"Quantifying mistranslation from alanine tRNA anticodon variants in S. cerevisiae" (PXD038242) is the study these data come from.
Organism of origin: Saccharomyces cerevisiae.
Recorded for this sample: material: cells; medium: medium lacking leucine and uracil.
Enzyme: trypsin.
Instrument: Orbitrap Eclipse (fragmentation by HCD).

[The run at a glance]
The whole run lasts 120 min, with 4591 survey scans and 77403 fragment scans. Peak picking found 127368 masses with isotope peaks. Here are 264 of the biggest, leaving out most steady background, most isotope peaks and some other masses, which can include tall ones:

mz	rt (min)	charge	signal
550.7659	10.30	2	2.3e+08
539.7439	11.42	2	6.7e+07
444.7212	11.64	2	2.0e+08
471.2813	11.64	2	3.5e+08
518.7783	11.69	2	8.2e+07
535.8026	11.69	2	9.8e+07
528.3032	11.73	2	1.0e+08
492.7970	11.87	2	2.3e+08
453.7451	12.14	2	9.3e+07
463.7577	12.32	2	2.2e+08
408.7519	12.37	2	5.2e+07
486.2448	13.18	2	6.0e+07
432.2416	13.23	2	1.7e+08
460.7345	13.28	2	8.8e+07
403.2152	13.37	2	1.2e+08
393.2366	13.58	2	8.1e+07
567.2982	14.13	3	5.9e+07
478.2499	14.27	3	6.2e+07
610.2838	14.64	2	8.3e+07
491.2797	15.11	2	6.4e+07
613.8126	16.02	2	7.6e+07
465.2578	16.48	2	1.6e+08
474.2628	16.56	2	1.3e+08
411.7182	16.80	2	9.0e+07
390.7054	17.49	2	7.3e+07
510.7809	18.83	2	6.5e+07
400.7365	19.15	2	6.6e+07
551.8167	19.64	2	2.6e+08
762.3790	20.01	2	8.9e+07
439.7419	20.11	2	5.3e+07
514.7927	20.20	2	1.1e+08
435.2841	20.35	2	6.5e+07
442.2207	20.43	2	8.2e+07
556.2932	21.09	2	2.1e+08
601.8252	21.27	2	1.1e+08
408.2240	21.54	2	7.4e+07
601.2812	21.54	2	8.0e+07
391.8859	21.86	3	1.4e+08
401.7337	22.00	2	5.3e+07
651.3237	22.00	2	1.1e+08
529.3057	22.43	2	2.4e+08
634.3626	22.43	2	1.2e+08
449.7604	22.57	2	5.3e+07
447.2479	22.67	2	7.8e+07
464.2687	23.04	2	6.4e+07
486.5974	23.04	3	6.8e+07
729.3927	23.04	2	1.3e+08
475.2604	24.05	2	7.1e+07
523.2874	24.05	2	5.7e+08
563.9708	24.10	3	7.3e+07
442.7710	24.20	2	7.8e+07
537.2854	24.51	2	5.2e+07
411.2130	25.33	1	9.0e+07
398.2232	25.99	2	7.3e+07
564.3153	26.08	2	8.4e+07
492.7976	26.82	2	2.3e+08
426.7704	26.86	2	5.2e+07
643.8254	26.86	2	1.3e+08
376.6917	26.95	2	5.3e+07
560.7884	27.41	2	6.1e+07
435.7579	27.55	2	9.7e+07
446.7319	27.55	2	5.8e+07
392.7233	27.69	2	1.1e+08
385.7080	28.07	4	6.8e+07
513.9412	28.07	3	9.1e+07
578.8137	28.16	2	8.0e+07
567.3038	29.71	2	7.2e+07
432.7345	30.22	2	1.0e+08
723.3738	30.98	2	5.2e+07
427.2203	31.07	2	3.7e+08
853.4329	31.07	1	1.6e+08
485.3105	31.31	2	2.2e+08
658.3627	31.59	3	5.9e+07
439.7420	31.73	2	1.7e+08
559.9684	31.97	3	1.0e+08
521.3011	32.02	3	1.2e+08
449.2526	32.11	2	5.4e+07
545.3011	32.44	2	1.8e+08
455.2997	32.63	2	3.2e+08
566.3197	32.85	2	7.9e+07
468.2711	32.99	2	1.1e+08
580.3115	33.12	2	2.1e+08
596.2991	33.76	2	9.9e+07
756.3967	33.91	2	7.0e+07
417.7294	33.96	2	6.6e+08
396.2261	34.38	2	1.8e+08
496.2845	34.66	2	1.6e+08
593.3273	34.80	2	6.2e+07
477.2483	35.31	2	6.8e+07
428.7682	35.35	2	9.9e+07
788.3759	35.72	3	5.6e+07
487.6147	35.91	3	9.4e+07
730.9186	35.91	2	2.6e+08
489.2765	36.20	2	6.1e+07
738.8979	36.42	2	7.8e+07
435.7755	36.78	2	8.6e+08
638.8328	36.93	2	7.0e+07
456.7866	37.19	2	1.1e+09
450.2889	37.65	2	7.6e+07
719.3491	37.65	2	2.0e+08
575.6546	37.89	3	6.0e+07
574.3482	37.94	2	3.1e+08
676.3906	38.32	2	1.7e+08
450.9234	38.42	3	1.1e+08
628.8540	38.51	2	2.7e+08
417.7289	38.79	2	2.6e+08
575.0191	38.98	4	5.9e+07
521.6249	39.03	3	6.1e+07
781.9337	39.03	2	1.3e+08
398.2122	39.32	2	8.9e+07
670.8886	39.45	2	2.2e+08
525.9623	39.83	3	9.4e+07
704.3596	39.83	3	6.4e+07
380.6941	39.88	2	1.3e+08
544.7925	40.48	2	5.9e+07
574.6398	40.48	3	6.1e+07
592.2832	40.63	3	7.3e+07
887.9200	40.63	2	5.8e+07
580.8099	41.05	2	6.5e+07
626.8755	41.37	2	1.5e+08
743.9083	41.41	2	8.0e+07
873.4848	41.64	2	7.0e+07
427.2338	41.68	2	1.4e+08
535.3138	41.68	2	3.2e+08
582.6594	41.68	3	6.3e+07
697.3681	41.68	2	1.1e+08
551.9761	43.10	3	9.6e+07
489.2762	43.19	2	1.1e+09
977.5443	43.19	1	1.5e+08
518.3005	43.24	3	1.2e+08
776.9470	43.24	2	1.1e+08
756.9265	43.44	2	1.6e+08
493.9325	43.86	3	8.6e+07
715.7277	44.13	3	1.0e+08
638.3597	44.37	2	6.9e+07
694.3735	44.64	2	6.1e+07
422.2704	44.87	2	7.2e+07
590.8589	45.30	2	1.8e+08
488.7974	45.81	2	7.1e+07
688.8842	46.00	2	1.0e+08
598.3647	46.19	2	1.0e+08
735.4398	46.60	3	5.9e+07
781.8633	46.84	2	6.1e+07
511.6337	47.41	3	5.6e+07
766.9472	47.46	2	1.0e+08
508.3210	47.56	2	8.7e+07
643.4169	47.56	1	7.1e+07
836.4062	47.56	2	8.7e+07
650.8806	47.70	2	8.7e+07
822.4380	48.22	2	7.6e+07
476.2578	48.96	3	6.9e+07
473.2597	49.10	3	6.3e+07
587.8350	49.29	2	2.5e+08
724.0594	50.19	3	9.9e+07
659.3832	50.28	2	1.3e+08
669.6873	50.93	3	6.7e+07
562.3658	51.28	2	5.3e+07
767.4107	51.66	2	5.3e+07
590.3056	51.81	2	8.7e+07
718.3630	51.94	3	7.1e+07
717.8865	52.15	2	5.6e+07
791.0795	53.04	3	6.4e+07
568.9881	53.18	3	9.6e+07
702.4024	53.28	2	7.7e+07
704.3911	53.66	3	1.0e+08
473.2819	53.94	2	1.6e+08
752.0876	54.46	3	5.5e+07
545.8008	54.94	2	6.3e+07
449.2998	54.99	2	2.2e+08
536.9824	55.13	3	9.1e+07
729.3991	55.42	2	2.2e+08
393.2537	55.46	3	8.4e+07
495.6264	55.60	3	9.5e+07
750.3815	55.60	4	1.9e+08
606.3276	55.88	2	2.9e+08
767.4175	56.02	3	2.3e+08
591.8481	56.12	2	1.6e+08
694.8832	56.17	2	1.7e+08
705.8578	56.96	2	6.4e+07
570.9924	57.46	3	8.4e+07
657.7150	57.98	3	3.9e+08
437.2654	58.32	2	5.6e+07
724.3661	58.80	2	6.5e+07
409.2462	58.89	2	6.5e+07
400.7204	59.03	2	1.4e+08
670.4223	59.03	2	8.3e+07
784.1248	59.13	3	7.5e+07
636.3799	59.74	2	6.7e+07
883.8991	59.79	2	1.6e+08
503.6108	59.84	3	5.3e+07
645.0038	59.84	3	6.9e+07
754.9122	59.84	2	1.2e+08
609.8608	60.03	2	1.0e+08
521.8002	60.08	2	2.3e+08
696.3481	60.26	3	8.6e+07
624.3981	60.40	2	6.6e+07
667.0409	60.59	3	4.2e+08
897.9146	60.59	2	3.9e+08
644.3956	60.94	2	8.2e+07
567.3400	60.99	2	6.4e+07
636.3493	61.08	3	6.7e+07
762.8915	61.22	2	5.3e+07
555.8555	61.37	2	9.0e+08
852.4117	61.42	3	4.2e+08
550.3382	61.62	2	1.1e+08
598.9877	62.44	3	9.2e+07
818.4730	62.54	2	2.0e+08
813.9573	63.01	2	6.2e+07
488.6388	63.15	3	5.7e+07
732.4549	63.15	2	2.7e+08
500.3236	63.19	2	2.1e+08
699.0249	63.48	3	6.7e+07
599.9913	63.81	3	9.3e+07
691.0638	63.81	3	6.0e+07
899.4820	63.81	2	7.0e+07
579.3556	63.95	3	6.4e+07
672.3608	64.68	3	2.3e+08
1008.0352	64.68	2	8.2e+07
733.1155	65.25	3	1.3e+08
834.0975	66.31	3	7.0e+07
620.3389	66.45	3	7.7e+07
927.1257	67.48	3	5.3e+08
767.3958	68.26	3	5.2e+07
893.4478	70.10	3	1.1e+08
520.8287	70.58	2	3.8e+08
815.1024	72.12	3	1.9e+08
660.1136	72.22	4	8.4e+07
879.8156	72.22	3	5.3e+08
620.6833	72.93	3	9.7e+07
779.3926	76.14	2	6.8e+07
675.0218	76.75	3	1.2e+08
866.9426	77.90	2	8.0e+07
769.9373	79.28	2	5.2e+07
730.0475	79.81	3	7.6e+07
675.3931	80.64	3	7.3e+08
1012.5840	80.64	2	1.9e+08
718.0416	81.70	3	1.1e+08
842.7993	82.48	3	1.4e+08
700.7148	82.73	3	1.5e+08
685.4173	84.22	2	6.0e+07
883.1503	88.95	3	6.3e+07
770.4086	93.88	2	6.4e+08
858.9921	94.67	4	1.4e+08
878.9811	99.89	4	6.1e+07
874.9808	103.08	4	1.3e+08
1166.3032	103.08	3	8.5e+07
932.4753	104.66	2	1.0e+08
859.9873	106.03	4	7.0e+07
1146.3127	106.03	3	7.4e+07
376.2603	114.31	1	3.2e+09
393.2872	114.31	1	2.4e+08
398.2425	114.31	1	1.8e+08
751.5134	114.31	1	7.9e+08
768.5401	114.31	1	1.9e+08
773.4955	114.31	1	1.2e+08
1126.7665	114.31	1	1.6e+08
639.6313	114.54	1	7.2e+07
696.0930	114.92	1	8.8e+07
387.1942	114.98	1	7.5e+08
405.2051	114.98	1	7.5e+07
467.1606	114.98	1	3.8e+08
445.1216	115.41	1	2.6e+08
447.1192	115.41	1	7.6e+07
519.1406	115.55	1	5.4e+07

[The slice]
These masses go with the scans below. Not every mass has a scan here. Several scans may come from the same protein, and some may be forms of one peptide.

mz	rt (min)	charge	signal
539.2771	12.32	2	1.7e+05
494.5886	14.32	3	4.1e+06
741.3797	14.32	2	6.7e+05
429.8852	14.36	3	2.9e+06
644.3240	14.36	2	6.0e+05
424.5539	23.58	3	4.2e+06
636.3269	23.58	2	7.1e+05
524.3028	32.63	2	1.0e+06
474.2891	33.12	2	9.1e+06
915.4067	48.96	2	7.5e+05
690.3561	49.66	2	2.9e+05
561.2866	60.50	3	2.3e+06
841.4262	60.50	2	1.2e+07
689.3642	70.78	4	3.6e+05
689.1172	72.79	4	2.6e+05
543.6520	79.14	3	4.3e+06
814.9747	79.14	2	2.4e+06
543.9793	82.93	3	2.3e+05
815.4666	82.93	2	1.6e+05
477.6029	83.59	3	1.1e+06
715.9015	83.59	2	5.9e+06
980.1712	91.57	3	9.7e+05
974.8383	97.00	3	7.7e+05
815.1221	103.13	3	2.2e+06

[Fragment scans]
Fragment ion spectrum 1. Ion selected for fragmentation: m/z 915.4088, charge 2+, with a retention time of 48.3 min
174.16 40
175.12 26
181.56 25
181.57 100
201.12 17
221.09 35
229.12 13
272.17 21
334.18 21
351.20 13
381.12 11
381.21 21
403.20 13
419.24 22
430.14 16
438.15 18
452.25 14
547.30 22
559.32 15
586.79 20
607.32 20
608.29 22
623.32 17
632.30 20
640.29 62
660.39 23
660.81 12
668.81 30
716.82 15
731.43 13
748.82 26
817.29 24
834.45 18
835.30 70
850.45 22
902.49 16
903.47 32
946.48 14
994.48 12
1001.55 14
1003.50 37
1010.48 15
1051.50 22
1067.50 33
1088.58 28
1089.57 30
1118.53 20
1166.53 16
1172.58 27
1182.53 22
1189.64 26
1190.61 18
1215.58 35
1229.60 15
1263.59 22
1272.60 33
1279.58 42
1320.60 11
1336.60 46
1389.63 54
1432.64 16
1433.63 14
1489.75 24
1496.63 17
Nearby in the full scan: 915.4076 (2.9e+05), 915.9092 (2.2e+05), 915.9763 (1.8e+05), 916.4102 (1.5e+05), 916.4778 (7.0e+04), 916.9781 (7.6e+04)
Annotated peaks: none
Assignment: unknown

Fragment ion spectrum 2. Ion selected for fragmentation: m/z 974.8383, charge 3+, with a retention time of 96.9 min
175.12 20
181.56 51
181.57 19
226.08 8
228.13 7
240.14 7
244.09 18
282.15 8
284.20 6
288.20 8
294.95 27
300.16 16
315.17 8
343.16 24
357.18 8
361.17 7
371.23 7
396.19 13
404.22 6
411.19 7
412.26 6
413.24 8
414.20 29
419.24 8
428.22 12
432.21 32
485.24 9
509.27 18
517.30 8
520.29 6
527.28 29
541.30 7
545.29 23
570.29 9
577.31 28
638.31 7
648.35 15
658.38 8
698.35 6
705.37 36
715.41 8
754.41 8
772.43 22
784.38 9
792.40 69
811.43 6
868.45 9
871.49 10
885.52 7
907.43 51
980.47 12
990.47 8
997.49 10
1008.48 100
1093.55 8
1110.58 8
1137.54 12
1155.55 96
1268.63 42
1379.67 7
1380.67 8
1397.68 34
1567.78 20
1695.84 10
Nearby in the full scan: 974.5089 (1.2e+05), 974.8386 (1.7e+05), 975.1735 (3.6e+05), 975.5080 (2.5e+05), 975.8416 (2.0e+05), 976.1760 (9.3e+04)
Annotated peaks:
1008.48	y10
1155.55	y11
792.40	y8
907.43	y9
1268.63	y12
705.37	y7
1397.68	y13
432.21	b5
414.20	b5-H2O
527.28	b6-H2O
577.31	y5
343.16	b4-H2O
545.29	b6
1567.78	y14
175.12	y1
244.09	b3-H2O
300.16	internal-K[+42.0106]E
648.35	y6
1137.54	y11-H2O
428.22	internal-QK[+42.0106]E
1695.84	y15
871.49	b9
485.24	internal-QDLQ
282.15	internal-K[+42.0106]E-H2O
658.38	b7
517.30	a6
413.24	internal-K[+42.0106]EL
754.41	b8-H2O
419.24	y3
288.20	y2
990.47	y10-H2O
357.18	internal-QDL
1380.67	y13-H2O isotope
361.17	b4
371.23	internal-SVAI
228.13	internal-IN
541.30	internal-LQK[+42.0106]E
1379.67	y13-H2O
412.26	internal-LQK[+42.0106]
520.29	y4
284.20	internal-VAI
404.22	a5
Assignment: SSSVAIINVQDLQK[+42.0106]ELFTDSGAGTMIR
Match confidence: 99%
From: Protein ARG5,6, mitochondrial (ARG5,6, Q01217)

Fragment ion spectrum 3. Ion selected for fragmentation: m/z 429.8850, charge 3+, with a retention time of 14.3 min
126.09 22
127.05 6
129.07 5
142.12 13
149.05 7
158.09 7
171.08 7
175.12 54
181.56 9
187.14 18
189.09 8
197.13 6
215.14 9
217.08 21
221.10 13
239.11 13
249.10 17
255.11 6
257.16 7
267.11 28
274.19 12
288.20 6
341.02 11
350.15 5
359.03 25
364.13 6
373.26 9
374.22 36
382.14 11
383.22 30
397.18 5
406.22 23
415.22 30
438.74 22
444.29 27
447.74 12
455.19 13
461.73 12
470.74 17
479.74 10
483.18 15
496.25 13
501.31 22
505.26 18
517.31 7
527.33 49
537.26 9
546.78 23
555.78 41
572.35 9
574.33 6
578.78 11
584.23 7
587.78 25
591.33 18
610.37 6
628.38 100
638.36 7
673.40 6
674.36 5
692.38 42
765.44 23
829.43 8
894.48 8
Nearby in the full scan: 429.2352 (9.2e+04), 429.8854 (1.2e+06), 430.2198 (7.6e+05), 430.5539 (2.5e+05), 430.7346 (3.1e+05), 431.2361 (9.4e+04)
Annotated peaks:
628.38	y6-CH4SO
175.12	y1
527.33	y5-CH4SO
692.38	y6
555.78	y10-CH4SO 2+
383.22	y7-CH4SO 2+
415.22	y7 2+
444.29	y4
587.78	y10 2+
765.44	y7-CH4SO
406.22	y7-H2O 2+
591.33	y5
505.26	y9-CH4SO 2+
187.14	a2
470.74	y8-H2O 2+
483.18	internal-TDEH
274.19	y2
447.74	y8-CH4SO 2+
578.78	y10-H2O 2+
382.14	internal-DEH
479.74	y8 2+
373.26	y3
537.26	y9 2+
215.14	b2
829.43	y7
894.48	y8-CH4SO
257.16	y2-NH3
158.09	y1-NH3
364.13	internal-DEH-H2O
197.13	b2-H2O
674.36	y6-H2O
Assignment: ITDEHTM[+15.9949]AVVR
Match confidence: 99%
From: Protein ARG5,6, mitochondrial (ARG5,6, Q01217)

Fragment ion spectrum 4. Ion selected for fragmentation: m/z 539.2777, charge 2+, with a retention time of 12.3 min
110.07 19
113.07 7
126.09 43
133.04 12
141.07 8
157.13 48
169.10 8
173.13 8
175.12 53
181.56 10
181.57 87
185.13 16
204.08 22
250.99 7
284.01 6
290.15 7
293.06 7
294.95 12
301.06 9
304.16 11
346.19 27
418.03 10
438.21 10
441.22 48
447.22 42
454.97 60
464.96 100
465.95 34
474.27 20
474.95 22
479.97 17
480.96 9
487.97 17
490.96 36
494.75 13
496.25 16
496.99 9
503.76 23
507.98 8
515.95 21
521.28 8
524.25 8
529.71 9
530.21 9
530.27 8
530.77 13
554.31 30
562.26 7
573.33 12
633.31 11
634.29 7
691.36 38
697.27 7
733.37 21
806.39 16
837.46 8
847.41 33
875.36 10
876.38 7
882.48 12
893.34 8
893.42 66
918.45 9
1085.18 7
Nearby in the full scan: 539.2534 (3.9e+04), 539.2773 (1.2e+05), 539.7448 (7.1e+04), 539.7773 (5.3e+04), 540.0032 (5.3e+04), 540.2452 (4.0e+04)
Annotated peaks:
893.42	y7
175.12	y1
157.13	a2
441.22	y3
447.22	y7 2+
691.36	y5
554.31	y4
346.19	y5 2+
503.76	y8 2+
110.07	imm. H
806.39	y6
496.25	a5
185.13	b2
494.75	y8-H2O 2+
304.16	y2
438.21	y7-H2O 2+
524.25	b5
530.27	precursor-H2O 2+
Assignment: ALSDHIHER
Match confidence: 99%
From: Protein ARG5,6, mitochondrial (ARG5,6, Q01217)

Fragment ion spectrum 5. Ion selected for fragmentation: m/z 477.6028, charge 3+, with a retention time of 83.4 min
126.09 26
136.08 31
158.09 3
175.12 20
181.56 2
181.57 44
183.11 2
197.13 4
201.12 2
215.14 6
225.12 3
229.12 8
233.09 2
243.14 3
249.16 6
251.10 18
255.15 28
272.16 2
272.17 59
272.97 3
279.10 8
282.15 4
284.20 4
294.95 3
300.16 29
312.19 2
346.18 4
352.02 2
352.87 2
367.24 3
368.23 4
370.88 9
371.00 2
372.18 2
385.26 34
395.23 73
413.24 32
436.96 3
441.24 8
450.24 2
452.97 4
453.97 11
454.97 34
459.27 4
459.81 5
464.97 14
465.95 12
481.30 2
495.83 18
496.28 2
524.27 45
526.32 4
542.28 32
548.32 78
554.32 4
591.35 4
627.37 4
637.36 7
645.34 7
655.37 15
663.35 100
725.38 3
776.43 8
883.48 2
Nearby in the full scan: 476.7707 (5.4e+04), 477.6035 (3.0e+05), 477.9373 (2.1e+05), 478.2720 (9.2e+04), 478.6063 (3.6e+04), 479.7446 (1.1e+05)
Annotated peaks:
663.35	y5
548.32	y4
395.23	b3-H2O
272.17	y2
524.27	b4-H2O
385.26	y3
413.24	b3
542.28	b4
136.08	imm. Y
300.16	internal-K[+42.0106]E
255.15	y2-NH3
126.09	imm. K(ac)-NH3
175.12	y1
251.10	internal-DY-CO
655.37	b5
279.10	internal-DY
229.12	internal-LD
776.43	y6
645.34	y5-H2O
637.36	b5-H2O
215.14	a2
282.15	internal-K[+42.0106]E-H2O
526.32	internal-IK[+42.0106]EL
627.37	a5
368.23	y3-NH3
284.20	internal-IK[+42.0106]
243.14	b2
225.12	b2-H2O
158.09	y1-NH3
201.12	internal-LD-CO
883.48	b7
Assignment: EIK[+42.0106]ELLDYLPR
Match confidence: 99%
From: Protein ARG5,6, mitochondrial (ARG5,6, Q01217)

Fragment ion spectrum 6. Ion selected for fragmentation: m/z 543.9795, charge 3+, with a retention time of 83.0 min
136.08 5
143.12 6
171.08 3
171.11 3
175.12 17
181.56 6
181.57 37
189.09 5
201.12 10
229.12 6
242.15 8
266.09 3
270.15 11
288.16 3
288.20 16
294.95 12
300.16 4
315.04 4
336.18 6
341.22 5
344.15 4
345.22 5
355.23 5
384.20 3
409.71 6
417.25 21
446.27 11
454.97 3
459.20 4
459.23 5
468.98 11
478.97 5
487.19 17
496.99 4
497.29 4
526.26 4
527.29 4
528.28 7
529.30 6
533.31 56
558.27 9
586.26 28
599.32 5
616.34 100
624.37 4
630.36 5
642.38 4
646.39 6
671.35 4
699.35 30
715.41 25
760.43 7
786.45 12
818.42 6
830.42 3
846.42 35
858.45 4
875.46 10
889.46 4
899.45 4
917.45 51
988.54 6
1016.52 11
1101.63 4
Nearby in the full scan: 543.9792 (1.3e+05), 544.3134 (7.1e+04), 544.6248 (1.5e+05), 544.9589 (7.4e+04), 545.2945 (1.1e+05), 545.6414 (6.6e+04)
Annotated peaks:
533.31	y4
175.12	y1
270.15	b3-H2O
446.27	y3
875.46	y7
760.43	y6
143.12	imm. K(ac)
988.54	y8
529.30	b5
646.39	y5
345.22	y2
355.23	internal-IQL
341.22	internal-VIQ
189.09	b2
642.38	b6
624.37	b6-H2O
1101.63	y9
171.08	b2-H2O
288.16	b3
Assignment: STVIQLLN[+0.9840]NISTK[+42.0106]R
Match confidence: 90%
From: Protein ARG5,6, mitochondrial (ARG5,6, Q01217)

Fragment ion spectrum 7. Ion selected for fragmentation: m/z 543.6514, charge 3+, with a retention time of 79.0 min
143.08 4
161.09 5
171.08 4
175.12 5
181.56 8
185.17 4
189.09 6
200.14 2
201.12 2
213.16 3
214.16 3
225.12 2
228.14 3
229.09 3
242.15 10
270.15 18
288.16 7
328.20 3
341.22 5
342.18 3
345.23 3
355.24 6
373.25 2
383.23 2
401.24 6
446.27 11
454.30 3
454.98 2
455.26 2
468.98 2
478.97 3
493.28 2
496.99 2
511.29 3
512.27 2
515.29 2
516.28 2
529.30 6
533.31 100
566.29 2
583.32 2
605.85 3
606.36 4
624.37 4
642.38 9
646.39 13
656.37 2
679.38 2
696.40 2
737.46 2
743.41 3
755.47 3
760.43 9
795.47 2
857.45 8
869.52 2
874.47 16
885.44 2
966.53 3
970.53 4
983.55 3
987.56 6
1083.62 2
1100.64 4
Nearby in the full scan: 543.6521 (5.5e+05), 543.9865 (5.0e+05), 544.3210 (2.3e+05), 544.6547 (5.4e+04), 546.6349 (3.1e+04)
Relative to scan 6, this peptide measures about 0.98 Da lighter. The peaks in common include scan 6's b5, b6, y1, y2, y3, y4, y5 and y6. Moved by the same mass: scan 6's y7 to 874.47, y8 to 987.56, y9 to 1100.64.
Annotated peaks:
533.31	y4
270.15	b3-H2O
874.47	y7
646.39	y5
446.27	y3
242.15	internal-IQ
760.43	y6
642.38	b6
857.45	y7-NH3
288.16	b3
189.09	b2
401.24	b4
355.24	internal-IQL
987.56	y8
529.30	b5
341.22	internal-VIQ
175.12	y1
161.09	a2
1100.64	y9
185.17	internal-VI-CO
624.37	b6-H2O
970.53	y8-NH3
171.08	b2-H2O
743.41	y6-NH3
511.29	b5-H2O
229.09	internal-NN
983.55	b9
454.30	internal-VIQL
328.20	y2-NH3
228.14	internal-LN
342.18	internal-LNN
345.23	y2
966.53	b9-NH3
214.16	internal-IQ-CO
605.85	y10-H2O 2+
755.47	b7
213.16	internal-VI
455.26	internal-LLNN
200.14	internal-LN-CO
516.28	y4-NH3
515.29	y4-H2O
737.46	b7-H2O
373.25	a4
869.52	b8
383.23	b4-H2O
201.12	internal-TV
512.27	b5-NH3
1083.62	y9-NH3
Assignment: STVIQLLNNISTK[+42.0106]R
Match confidence: 99%
From: Protein ARG5,6, mitochondrial (ARG5,6, Q01217)

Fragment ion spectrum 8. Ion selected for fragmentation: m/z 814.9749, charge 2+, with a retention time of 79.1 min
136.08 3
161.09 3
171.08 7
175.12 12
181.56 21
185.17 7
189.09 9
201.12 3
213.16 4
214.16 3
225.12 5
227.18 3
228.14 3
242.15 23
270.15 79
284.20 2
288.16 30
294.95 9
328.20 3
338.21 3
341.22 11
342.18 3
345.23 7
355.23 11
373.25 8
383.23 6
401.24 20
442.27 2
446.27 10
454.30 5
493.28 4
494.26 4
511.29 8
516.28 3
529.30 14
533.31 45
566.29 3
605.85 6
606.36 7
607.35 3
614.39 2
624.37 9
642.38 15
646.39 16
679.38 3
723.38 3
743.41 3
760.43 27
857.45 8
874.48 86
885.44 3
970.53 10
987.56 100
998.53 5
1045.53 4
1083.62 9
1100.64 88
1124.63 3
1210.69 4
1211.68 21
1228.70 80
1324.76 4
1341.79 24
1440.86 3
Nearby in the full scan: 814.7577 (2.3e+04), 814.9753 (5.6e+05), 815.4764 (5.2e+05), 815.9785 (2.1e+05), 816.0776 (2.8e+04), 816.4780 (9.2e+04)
Same neutral mass as scan 7, in a different charge state and at about the same time. The peaks in common include scan 7's y2, y3, y4, y5, y6, y7, y8 and y9.
Annotated peaks:
987.56	y8
1100.64	y9
874.48	y7
1228.70	y10
270.15	b3-H2O
533.31	y4
288.16	b3
760.43	y6
1341.79	y11
242.15	internal-IQ
1211.68	y10-NH3
401.24	b4
646.39	y5
642.38	b6
529.30	b5
175.12	y1
355.23	internal-IQL
341.22	internal-VIQ
970.53	y8-NH3
446.27	y3
624.37	b6-H2O
189.09	b2
1083.62	y9-NH3
511.29	b5-H2O
857.45	y7-NH3
373.25	a4
345.23	y2
185.17	internal-VI-CO
171.08	b2-H2O
606.36	y10-H2O 2+ isotope
383.23	b4-H2O
605.85	y10-H2O 2+
454.30	internal-VIQL
1210.69	y10-H2O
213.16	internal-VI
1324.76	y11-NH3
214.16	internal-IQ-CO
328.20	y2-NH3
743.41	y6-NH3
228.14	internal-LN
227.18	internal-LL
1440.86	y12
342.18	internal-LNN
161.09	a2
201.12	internal-TV
516.28	y4-NH3
614.39	a6
442.27	internal-TVIQ
Assignment: STVIQLLNNISTK[+42.0106]R
Match confidence: 99%
From: Protein ARG5,6, mitochondrial (ARG5,6, Q01217)

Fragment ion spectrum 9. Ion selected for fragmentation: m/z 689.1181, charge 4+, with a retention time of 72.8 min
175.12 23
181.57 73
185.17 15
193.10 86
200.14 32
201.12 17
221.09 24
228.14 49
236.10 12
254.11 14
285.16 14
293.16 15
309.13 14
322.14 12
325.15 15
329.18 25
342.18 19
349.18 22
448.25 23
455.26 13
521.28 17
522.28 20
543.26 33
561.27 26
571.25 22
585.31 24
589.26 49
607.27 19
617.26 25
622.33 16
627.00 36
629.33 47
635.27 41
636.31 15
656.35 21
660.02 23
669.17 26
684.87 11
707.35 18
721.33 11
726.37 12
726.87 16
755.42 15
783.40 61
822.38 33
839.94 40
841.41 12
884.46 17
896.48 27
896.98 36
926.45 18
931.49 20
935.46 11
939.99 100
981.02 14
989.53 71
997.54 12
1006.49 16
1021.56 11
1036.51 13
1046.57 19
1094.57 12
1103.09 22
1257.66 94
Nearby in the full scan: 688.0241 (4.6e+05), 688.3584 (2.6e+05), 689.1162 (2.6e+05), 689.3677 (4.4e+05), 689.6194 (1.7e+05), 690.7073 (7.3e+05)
Annotated peaks:
939.99	y17 2+
1257.66	y11
193.10	a2
989.53	y18 2+
783.40	y14 2+
228.14	internal-GK[+42.0106]
629.33	y11 2+
839.94	y15 2+
896.98	y16 2+ isotope
627.00	y17 3+
200.14	internal-GK[+42.0106]-CO
896.48	y16 2+
329.18	internal-TGK[+42.0106]
221.09	b2
585.31	y5
448.25	y4
175.12	y1
660.02	y18 3+
1103.09	y20 2+
349.18	y3
656.35	y6
931.49	y17-NH3 2+
342.18	internal-GK[+42.0106]N
201.12	internal-SL
884.46	y8
726.87	y13 2+ isotope
755.42	y7
293.16	y5 2+
309.13	internal-NGH
981.02	y18-NH3 2+
285.16	internal-K[+42.0106]N
455.26	internal-GK[+42.0106]NL
997.54	y9
322.14	b3
726.37	y13 2+
Assignment: GYTGK[+42.0106]NLVSLINGHPYLEVAHVSSR
Match confidence: 99%
From: Protein ARG5,6, mitochondrial (ARG5,6, Q01217)

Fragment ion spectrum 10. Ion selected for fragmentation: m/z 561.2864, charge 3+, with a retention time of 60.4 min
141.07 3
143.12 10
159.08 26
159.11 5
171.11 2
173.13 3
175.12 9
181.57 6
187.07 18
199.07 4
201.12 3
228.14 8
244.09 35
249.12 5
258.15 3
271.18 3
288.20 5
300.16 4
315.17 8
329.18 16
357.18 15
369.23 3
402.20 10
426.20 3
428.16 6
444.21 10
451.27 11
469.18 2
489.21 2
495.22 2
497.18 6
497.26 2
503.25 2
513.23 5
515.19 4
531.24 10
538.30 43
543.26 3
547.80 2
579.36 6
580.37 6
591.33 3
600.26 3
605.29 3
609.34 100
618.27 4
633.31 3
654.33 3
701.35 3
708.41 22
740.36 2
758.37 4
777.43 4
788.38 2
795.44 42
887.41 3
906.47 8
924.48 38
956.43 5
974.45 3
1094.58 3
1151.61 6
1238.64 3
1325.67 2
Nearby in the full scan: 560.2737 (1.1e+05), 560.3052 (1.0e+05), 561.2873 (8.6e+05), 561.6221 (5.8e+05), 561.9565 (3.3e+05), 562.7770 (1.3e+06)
Annotated peaks:
609.34	y5
538.30	y4
795.44	y7
924.48	y8
244.09	b3
159.08	a2
708.41	y6
187.07	b2
329.18	a4
357.18	b4
451.27	y3
402.20	internal-SSGK[+42.0106]
444.21	b5
143.12	imm. K(ac)
531.24	b6
175.12	y1
228.14	internal-GK[+42.0106]
315.17	internal-SGK[+42.0106]
906.47	y8-H2O
1151.61	y10
288.20	y2
956.43	b10-H2O
513.23	b6-H2O
758.37	b8
777.43	y7-H2O
300.16	internal-K[+42.0106]E
271.18	y2-NH3
654.33	y12-H2O 2+
974.45	b10
591.33	y5-H2O
426.20	b5-H2O
173.13	internal-IS-CO
887.41	b9
258.15	internal-GIS
1094.58	y9
201.12	internal-IS
1238.64	y11
171.11	internal-GI
1325.67	y12
740.36	b8-H2O
547.80	y9 2+
503.25	a6
Assignment: DAGISSGK[+42.0106]ESVASYLR
Match confidence: 99%
From: Protein ARG5,6, mitochondrial (ARG5,6, Q01217)

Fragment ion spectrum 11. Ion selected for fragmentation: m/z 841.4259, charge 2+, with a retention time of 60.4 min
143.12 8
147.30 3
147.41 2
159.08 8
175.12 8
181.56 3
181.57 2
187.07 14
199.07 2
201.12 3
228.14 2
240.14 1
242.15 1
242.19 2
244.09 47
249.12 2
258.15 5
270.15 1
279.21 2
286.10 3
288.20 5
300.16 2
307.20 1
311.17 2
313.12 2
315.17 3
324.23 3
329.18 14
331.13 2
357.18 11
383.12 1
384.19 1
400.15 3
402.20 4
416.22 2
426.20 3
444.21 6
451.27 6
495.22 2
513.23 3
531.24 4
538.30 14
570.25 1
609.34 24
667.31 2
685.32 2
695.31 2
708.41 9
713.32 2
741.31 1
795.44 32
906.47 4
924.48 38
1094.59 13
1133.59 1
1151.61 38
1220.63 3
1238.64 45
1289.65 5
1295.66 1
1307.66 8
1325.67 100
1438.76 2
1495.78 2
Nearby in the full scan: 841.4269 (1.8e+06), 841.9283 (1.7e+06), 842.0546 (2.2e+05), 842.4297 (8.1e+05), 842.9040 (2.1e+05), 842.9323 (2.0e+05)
Same neutral mass as scan 10, in a different charge state and at about the same time. The peaks in common include scan 10's y5, y6, y7, y8, y9, y10, y11 and y12.
Annotated peaks:
1325.67	y12
244.09	b3
1238.64	y11
924.48	y8
1151.61	y10
795.44	y7
609.34	y5
329.18	a4
187.07	b2
538.30	y4
1094.59	y9
357.18	b4
708.41	y6
143.12	imm. K(ac)
175.12	y1
1307.66	y12-H2O
159.08	a2
444.21	b5
451.27	y3
258.15	internal-GIS
288.20	y2
402.20	internal-SSGK[+42.0106]
531.24	b6
906.47	y8-H2O
426.20	b5-H2O
315.17	internal-SGK[+42.0106]
1220.63	y11-H2O
513.23	b6-H2O
201.12	internal-IS
228.14	internal-GK[+42.0106]
300.16	internal-K[+42.0106]E
1495.78	y14
1438.76	y13
416.22	a5
1133.59	y10-H2O
240.14	internal-GIS-H2O
242.15	internal-AGI
570.25	b7-H2O
Assignment: DAGISSGK[+42.0106]ESVASYLR
Match confidence: 99%
From: Protein ARG5,6, mitochondrial (ARG5,6, Q01217)

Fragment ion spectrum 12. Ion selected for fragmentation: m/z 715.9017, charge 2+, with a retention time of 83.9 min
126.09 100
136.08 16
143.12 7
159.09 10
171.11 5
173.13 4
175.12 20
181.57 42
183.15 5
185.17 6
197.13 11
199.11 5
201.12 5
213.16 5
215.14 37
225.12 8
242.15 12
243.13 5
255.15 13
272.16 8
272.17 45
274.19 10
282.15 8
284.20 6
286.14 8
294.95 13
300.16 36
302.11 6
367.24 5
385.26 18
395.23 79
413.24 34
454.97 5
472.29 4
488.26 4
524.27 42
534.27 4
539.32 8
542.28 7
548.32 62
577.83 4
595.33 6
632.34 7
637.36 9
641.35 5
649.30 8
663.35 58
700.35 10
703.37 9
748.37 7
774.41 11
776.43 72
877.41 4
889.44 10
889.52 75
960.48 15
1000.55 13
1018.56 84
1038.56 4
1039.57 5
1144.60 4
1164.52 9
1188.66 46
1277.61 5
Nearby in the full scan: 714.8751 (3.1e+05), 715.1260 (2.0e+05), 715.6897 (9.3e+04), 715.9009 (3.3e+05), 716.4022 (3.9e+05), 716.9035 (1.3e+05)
The same neutral mass as scan 5, in a different charge state and at about the same time. Shared peaks include scan 5's b3, b4, y1, y2, y3, y4, y5 and y6.
Annotated peaks:
126.09	imm. K(ac)-NH3
1018.56	y8
395.23	b3-H2O
889.52	y7
776.43	y6
548.32	y4
663.35	y5
1188.66	y9
272.17	y2
524.27	b4-H2O
215.14	a2
300.16	internal-K[+42.0106]E
413.24	b3
175.12	y1
385.26	y3
136.08	imm. Y
255.15	y2-NH3
1000.55	y8-H2O
637.36	b5-H2O
282.15	internal-K[+42.0106]E-H2O
225.12	b2-H2O
272.16	internal-K[+42.0106]E-CO
143.12	imm. K(ac)
542.28	b4
284.20	internal-IK[+42.0106]
243.13	b2
Assignment: EIK[+42.0106]ELLDYLPR
Match confidence: 99%
From: Protein ARG5,6, mitochondrial (ARG5,6, Q01217)

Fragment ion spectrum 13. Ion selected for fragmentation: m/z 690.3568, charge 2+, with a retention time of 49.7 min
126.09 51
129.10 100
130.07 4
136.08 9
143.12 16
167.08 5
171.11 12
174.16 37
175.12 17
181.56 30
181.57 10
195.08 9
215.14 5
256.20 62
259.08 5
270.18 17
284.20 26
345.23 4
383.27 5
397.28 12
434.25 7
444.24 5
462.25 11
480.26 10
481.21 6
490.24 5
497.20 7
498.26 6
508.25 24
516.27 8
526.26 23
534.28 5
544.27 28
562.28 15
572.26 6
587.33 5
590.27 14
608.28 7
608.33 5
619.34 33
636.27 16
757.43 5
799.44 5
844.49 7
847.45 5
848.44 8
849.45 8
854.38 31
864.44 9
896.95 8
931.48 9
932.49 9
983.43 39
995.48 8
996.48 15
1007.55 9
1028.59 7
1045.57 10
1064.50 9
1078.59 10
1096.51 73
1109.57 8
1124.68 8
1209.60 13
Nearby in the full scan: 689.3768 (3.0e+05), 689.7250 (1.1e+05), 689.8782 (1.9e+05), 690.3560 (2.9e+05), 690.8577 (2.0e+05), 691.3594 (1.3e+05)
Annotated peaks:
1096.51	y8
256.20	a2
126.09	imm. K(ac)-NH3
983.43	y7
854.38	y6
284.20	b2
175.12	y1
143.12	a1
1209.60	y9
397.28	b3
136.08	imm. Y
Assignment: K[+42.0106]LLEYC[+57.0215]INER
Match confidence: 99%
From: Bud site selection protein 7 (BUD7, Q08754)

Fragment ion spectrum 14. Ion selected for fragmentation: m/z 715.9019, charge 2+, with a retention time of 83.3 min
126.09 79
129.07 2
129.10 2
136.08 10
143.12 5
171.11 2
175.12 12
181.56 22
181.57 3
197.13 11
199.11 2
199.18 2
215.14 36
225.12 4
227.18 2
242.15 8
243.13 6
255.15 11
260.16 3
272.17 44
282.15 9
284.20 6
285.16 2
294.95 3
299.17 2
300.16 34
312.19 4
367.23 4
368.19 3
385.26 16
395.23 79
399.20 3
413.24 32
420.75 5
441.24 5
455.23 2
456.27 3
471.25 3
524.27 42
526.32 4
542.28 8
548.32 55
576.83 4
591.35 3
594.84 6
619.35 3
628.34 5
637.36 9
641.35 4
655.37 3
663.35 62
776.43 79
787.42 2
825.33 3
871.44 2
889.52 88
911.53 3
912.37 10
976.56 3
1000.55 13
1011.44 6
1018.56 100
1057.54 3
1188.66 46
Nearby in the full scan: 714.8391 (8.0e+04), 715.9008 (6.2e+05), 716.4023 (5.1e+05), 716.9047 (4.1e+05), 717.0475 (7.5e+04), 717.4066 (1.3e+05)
The same precursor as scan 12. The peaks in common include scan 12's y2, y3, y4, y5, y6, y7, y8 and y9.
Annotated peaks:
1018.56	y8
889.52	y7
776.43	y6
126.09	imm. K(ac)-NH3
395.23	b3-H2O
663.35	y5
548.32	y4
1188.66	y9
272.17	y2
524.27	b4-H2O
215.14	a2
300.16	internal-K[+42.0106]E
413.24	b3
385.26	y3
1000.55	y8-H2O
175.12	y1
255.15	y2-NH3
136.08	imm. Y
637.36	b5-H2O
282.15	internal-K[+42.0106]E-H2O
542.28	b4
284.20	internal-IK[+42.0106]
243.13	b2
594.84	y9 2+
143.12	imm. K(ac)
225.12	b2-H2O
526.32	internal-IK[+42.0106]EL
655.37	b5
471.25	internal-ELLD
227.18	internal-LL
199.18	internal-LL-CO
Assignment: EIK[+42.0106]ELLDYLPR
Match confidence: 99%
From: Protein ARG5,6, mitochondrial (ARG5,6, Q01217)

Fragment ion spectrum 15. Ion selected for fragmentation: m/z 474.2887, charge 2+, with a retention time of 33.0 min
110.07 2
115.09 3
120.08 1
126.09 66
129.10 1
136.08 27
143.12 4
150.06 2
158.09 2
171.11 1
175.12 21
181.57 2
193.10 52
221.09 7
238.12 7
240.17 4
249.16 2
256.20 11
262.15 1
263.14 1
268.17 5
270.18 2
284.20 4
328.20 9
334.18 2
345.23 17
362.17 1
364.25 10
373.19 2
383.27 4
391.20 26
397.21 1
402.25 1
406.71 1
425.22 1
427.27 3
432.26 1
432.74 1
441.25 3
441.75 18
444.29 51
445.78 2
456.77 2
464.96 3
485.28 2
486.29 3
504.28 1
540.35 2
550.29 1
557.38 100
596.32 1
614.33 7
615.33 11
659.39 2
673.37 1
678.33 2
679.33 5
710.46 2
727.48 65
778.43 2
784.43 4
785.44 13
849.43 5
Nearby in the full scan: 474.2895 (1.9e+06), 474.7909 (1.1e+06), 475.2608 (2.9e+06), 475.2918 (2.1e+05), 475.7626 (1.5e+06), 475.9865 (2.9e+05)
Annotated peaks:
557.38	y4
126.09	imm. K(ac)-NH3
727.48	y5
193.10	a2
444.29	y3
136.08	imm. Y
391.20	b3
175.12	y1
345.23	y2
256.20	internal-K[+42.0106]L-CO
364.25	y5 2+
328.20	y2-NH3
221.09	b2
284.20	internal-K[+42.0106]L
383.27	internal-K[+42.0106]LV
143.12	imm. K(ac)
427.27	y3-NH3
334.18	internal-YK[+42.0106]
270.18	internal-VK[+42.0106]
540.35	y4-NH3
710.46	y5-NH3
373.19	b3-H2O
158.09	y1-NH3
445.78	y6 2+
504.28	b4
Assignment: GYK[+42.0106]LVK[+42.0106]R
Match confidence: 90%
From: Protein ARG5,6, mitochondrial (ARG5,6, Q01217)

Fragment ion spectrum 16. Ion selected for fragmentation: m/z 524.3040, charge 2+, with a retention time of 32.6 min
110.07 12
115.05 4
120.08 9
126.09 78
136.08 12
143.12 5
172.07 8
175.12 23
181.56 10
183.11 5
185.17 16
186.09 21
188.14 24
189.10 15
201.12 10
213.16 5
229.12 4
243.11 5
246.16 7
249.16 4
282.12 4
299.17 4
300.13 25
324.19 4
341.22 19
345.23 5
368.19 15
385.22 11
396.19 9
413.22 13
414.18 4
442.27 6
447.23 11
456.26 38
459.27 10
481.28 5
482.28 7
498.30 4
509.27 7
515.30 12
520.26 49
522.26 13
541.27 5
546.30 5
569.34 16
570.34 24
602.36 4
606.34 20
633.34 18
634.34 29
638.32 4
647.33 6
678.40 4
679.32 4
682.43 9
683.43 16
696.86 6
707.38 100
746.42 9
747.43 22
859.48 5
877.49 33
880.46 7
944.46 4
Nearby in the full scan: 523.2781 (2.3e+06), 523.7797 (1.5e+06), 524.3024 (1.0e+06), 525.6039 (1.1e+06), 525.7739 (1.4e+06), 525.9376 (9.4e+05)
Annotated peaks:
707.38	y6
126.09	imm. K(ac)-NH3
877.49	y7
175.12	y1
606.34	y5
341.22	b2
515.30	precursor-H2O 2+
459.27	y4
120.08	imm. F
246.16	y2
442.27	b3
143.12	a1
345.23	y3
859.48	y7-H2O
324.19	b2-NH3
Assignment: K[+42.0106]K[+42.0106]TFNVAR
Match confidence: 90%
From: Bud site selection protein 7 (BUD7, Q08754)

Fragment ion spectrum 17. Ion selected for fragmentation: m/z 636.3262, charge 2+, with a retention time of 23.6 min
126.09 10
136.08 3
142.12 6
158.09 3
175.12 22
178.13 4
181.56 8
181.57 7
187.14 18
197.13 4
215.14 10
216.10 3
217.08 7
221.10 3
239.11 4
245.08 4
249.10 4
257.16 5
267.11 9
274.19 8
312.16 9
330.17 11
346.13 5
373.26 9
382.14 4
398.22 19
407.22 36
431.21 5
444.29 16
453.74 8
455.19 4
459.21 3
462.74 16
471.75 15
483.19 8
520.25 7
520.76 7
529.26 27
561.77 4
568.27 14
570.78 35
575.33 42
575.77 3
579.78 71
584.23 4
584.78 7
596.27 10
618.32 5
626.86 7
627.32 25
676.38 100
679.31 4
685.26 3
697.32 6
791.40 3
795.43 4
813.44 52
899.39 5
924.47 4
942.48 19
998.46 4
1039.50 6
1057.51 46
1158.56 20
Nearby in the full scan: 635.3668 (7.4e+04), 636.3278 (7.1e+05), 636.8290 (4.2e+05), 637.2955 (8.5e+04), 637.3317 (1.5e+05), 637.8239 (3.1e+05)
Against scan 3, the neutral mass is about 16.00 Da lighter. The peaks in common include scan 3's b2, y1, y2, y3 and y4. Shifted by that mass, divided by the ion's charge: scan 3's y5 to 575.33, y6 to 676.38, y7 to 813.44, y7 2+ to 407.22, y8 2+ to 471.75.
Annotated peaks:
676.38	y6
579.78	y10 2+
813.44	y7
1057.51	y9
575.33	y5
407.22	y7 2+
570.78	y10-H2O 2+
529.26	y9 2+
627.32	precursor-H2O 2+
175.12	y1
1158.56	y10
942.48	y8
398.22	y7-H2O 2+
187.14	a2
444.29	y4
462.74	y8-H2O 2+
471.75	y8 2+
568.27	a5
330.17	b3
215.14	b2
596.27	b5
373.26	y3
267.11	internal-EH
312.16	b3-H2O
483.19	internal-TDEH
274.19	y2
217.08	internal-TD
520.76	y9-H2O 2+ isotope
520.25	y9-H2O 2+
697.32	b6
1039.50	y9-H2O
431.21	a4
257.16	y2-NH3
346.13	internal-TDE
899.39	b8
239.11	internal-HT
249.10	internal-EH-H2O
382.14	internal-DEH
998.46	b9
795.43	y7-H2O
679.31	b6-H2O
245.08	internal-DE
197.13	b2-H2O
924.47	y8-H2O
459.21	b4
221.10	internal-HT-H2O
158.09	y1-NH3
Assignment: ITDEHTMAVVR
Match confidence: 99%
From: Protein ARG5,6, mitochondrial (ARG5,6, Q01217)

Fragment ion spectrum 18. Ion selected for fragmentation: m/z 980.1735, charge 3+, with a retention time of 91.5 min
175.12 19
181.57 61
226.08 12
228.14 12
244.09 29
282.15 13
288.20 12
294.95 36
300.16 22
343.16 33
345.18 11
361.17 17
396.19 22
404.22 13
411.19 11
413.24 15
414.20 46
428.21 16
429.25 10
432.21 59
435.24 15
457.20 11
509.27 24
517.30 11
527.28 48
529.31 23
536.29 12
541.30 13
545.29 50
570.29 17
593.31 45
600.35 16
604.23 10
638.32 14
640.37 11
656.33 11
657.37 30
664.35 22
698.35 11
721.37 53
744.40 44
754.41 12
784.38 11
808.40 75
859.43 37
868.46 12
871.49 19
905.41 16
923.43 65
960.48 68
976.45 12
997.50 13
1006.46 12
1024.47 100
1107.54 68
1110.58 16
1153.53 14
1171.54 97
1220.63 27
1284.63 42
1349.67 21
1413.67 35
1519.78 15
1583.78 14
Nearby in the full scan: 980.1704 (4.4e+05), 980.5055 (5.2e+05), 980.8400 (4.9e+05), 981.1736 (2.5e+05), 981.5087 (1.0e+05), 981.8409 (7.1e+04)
Compared with scan 2, this peptide measures about 16.01 Da heavier. Recurring here: scan 2's b4, b5, b6, b9, y1 and y2. Moved by the same mass: that scan's y3 to 435.24, y4 to 536.29, y5 to 593.31, y6 to 664.35, y7 to 721.37.
Annotated peaks:
1024.47	y10
1171.54	y11
808.40	y8
1107.54	y11-CH4SO
960.48	y10-CH4SO
923.43	y9
432.21	b5
721.37	y7
545.29	b6
527.28	b6-H2O
414.20	b5-H2O
593.31	y5
744.40	y8-CH4SO
1284.63	y12
859.43	y9-CH4SO
1413.67	y13
343.16	b4-H2O
657.37	y7-CH4SO
244.09	b3-H2O
1220.63	y12-CH4SO
529.31	y5-CH4SO
300.16	internal-K[+42.0106]E
396.19	y8-NH3 2+
664.35	y6
1349.67	y13-CH4SO
871.49	b9
175.12	y1
361.17	b4
600.35	y6-CH4SO
905.41	y9-H2O
428.21	internal-QK[+42.0106]E
413.24	internal-K[+42.0106]EL
1519.78	y14-CH4SO
435.24	y3
1583.78	y14
1153.53	y11-H2O
404.22	a5
541.30	internal-LQK[+42.0106]E
282.15	internal-K[+42.0106]E-H2O
536.29	y4
1006.46	y10-H2O
754.41	b8-H2O
228.14	internal-IN
288.20	y2
457.20	internal-NVQD
517.30	a6
640.37	b7-H2O
345.18	internal-SSVA
Assignment: SSSVAIINVQDLQK[+42.0106]ELFTDSGAGTM[+15.9949]IR
Match confidence: 99%
From: Protein ARG5,6, mitochondrial (ARG5,6, Q01217)

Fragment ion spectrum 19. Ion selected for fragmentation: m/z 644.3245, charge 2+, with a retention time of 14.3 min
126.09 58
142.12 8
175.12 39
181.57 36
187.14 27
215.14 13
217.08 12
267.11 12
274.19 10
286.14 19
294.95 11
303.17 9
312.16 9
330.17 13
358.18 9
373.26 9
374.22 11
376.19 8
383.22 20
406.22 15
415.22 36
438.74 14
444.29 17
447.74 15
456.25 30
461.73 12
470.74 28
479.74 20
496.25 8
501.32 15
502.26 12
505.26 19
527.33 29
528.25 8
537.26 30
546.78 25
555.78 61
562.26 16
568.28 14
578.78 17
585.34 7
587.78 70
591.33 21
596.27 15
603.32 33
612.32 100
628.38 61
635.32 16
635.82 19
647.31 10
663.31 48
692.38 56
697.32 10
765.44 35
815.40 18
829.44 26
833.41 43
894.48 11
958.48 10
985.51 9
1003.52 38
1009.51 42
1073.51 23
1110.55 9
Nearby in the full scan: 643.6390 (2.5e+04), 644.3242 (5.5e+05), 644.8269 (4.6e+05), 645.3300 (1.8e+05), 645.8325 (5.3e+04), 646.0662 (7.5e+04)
The same neutral mass as scan 3, in a different charge state and at about the same time. The peaks in common include that scan's y4, y5, y6, y7, y7 2+, y8 2+, y9 2+ and y10 2+.
Annotated peaks:
612.32	precursor-CH4SO 2+
587.78	y10 2+
555.78	y10-CH4SO 2+
628.38	y6-CH4SO
692.38	y6
1009.51	y9-CH4SO
175.12	y1
415.22	y7 2+
765.44	y7-CH4SO
537.26	y9 2+
527.33	y5-CH4SO
470.74	y8-H2O 2+
187.14	a2
829.44	y7
1073.51	y9
591.33	y5
479.74	y8 2+
383.22	y7-CH4SO 2+
505.26	y9-CH4SO 2+
635.82	precursor-H2O 2+ isotope
444.29	y4
578.78	y10-H2O 2+
635.32	precursor-H2O 2+
406.22	y7-H2O 2+
596.27	b5
447.74	y8-CH4SO 2+
568.28	a5
215.14	b2
330.17	b3
894.48	y8-CH4SO
274.19	y2
697.32	b6
958.48	y8
312.16	b3-H2O
373.26	y3
1110.55	y10-CH4SO
528.25	y9-H2O 2+
Assignment: ITDEHTM[+15.9949]AVVR
Match confidence: 99%
From: Protein ARG5,6, mitochondrial (ARG5,6, Q01217)

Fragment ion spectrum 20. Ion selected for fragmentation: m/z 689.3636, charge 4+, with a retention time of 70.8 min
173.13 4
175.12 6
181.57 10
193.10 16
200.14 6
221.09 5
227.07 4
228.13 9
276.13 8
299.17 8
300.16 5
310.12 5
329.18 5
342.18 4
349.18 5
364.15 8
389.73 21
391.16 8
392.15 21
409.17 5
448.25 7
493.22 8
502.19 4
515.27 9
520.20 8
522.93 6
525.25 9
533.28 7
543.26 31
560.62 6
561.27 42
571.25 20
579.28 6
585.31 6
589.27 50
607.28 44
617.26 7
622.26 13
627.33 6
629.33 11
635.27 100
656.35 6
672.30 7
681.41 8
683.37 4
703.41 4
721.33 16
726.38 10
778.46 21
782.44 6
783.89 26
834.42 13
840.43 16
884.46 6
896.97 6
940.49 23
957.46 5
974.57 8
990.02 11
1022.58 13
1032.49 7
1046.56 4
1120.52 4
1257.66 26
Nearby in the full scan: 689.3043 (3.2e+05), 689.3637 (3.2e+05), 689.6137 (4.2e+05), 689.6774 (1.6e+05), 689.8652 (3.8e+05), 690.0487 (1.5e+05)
Relative to scan 9, this peptide measures about 0.98 Da heavier. Shared peaks include scan 9's y3, y4, y5, y6, y8, y11, y11 2+ and y13 2+. Shifted by that mass, divided by the ion's charge: that scan's y14 2+ to 783.89, y15 2+ to 840.43, y16 2+ to 896.97, y17 2+ to 940.49, y17 3+ to 627.33.
Annotated peaks:
783.89	y14 2+
1257.66	y11
940.49	y17 2+
840.43	y15 2+
193.10	a2
629.33	y11 2+
990.02	y18 2+
726.38	y13 2+
448.25	y4
896.97	y16 2+
560.62	y15 3+
656.35	y6
884.46	y8
585.31	y5
522.93	y14 3+
175.12	y1
627.33	y17 3+
329.18	internal-TGK[+42.0106]
349.18	y3
300.16	internal-EVA
221.09	b2
310.12	internal-N[+0.9840]GH
1046.56	y19 2+
342.18	internal-GK[+42.0106]N
Assignment: GYTGK[+42.0106]NLVSLIN[+0.9840]GHPYLEVAHVSSR
Match confidence: 90%
From: Protein ARG5,6, mitochondrial (ARG5,6, Q01217)

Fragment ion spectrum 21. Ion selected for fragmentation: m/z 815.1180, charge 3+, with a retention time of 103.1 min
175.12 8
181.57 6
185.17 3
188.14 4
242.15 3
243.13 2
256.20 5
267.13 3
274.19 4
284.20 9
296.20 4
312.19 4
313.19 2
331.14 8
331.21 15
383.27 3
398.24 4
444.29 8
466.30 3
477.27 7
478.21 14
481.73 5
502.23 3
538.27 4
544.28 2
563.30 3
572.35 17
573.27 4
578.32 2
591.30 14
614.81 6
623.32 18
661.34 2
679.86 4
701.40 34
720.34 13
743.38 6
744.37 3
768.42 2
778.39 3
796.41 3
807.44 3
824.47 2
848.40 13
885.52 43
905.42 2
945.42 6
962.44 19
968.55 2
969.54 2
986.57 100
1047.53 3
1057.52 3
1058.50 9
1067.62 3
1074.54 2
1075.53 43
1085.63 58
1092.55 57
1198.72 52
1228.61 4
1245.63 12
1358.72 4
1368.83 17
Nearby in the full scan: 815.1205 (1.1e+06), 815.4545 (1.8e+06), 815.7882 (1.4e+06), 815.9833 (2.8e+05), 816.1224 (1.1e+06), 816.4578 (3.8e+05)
Annotated peaks:
986.57	y9
1085.63	y10
1198.72	y11
1075.53	b8
885.52	y8
701.40	y6
962.44	b7
623.32	b9 2+
572.35	y5
1368.83	y12
331.21	y3
591.30	b4
478.21	b3
848.40	b6
720.34	b5
1245.63	b9
284.20	internal-LK[+42.0106]
1058.50	b8-NH3
331.14	b2
444.29	y4
175.12	y1
614.81	b9-NH3 2+
945.42	b7-NH3
256.20	internal-LK[+42.0106]-CO
481.73	b7 2+
398.24	internal-NLK[+42.0106]
274.19	y2
679.86	b10 2+
1228.61	b9-NH3
538.27	b8 2+
1358.72	b10
1057.52	b8-H2O
563.30	a4
242.15	internal-QL
1067.62	y10-H2O
383.27	internal-K[+42.0106]LV
1047.53	a8
968.55	y9-H2O
969.54	y9-NH3
243.13	internal-LE
Assignment: K[+42.0106]C[+57.0215]FLEQNLK[+42.0106]LVTALEQLGVR
Match confidence: 90%
From: Protein ARG5,6, mitochondrial (ARG5,6, Q01217)

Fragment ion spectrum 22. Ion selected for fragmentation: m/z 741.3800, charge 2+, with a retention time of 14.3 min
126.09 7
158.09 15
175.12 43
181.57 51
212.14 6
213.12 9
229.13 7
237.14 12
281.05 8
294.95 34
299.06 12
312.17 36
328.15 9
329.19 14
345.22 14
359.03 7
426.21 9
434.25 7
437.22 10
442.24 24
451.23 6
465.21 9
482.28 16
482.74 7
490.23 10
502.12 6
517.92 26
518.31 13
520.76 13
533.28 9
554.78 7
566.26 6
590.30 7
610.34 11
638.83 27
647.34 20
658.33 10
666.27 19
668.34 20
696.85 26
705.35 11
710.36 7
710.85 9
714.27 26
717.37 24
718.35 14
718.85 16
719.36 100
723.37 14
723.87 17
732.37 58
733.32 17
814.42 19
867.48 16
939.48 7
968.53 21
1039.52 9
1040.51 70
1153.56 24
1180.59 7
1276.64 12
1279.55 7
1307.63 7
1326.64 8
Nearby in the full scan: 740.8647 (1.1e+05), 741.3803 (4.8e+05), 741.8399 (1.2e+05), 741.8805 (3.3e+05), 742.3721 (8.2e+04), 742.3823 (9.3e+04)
Annotated peaks:
1040.51	y10
732.37	precursor-H2O 2+
175.12	y1
312.17	y3-NH3
638.83	y12-NH3 2+
442.24	b4
1153.56	b11
647.34	y12 2+
668.34	b6
814.42	y8
158.09	y1-NH3
329.19	y3
520.76	y10 2+
1276.64	y12-NH3
658.33	y6
426.21	y4-NH3
1039.52	b10
1307.63	b13
590.30	y11-NH3 2+
Assignment: STPRPEGVNTNPGR
Match confidence: 99%
From: Protein ARG5,6, mitochondrial (ARG5,6, Q01217)

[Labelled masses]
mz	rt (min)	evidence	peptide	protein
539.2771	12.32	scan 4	ALSDHIHER	ARG5,6
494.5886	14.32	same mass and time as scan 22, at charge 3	STPRPEGVNTNPGR	ARG5,6
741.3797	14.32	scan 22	STPRPEGVNTNPGR	ARG5,6
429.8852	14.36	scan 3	ITDEHTM[+15.9949]AVVR	ARG5,6
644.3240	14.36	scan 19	ITDEHTM[+15.9949]AVVR	ARG5,6
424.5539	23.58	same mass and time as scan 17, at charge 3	ITDEHTMAVVR	ARG5,6
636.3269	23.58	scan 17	ITDEHTMAVVR	ARG5,6
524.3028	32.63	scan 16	K[+42.0106]K[+42.0106]TFNVAR	BUD7
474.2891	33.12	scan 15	GYK[+42.0106]LVK[+42.0106]R	ARG5,6
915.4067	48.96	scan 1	no label	-
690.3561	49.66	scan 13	K[+42.0106]LLEYC[+57.0215]INER	BUD7
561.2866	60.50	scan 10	DAGISSGK[+42.0106]ESVASYLR	ARG5,6
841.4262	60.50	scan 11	DAGISSGK[+42.0106]ESVASYLR	ARG5,6
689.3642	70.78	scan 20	GYTGK[+42.0106]NLVSLIN[+0.9840]GHPYLEVAHVSSR	ARG5,6
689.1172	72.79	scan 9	GYTGK[+42.0106]NLVSLINGHPYLEVAHVSSR	ARG5,6
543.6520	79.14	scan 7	STVIQLLNNISTK[+42.0106]R	ARG5,6
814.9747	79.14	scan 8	STVIQLLNNISTK[+42.0106]R	ARG5,6
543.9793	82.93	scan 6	STVIQLLN[+0.9840]NISTK[+42.0106]R	ARG5,6
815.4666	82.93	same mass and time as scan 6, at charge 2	STVIQLLN[+0.9840]NISTK[+42.0106]R	ARG5,6
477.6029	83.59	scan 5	EIK[+42.0106]ELLDYLPR	ARG5,6
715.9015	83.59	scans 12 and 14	EIK[+42.0106]ELLDYLPR	ARG5,6
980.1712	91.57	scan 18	SSSVAIINVQDLQK[+42.0106]ELFTDSGAGTM[+15.9949]IR	ARG5,6
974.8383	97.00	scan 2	SSSVAIINVQDLQK[+42.0106]ELFTDSGAGTMIR	ARG5,6
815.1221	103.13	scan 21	K[+42.0106]C[+57.0215]FLEQNLK[+42.0106]LVTALEQLGVR	ARG5,6

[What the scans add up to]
- Scans 2, 3, 4, 5, 6, 7, 8, 9, 10, 11, 12, 14, 15, 17, 18, 19, 20, 21 and 22: 10 peptides of Protein ARG5,6, mitochondrial (ARG5,6, Q01217). These scans cover residues 69-82, 159-189, 312-349, 351-357, 376-391, 529-542, 550-574 and 727-735 of its 863 residues.
- Scans 13 and 16: 2 peptides of Bud site selection protein 7 (BUD7, Q08754). These scans cover residues 165-172 and 634-643 of its 746 residues.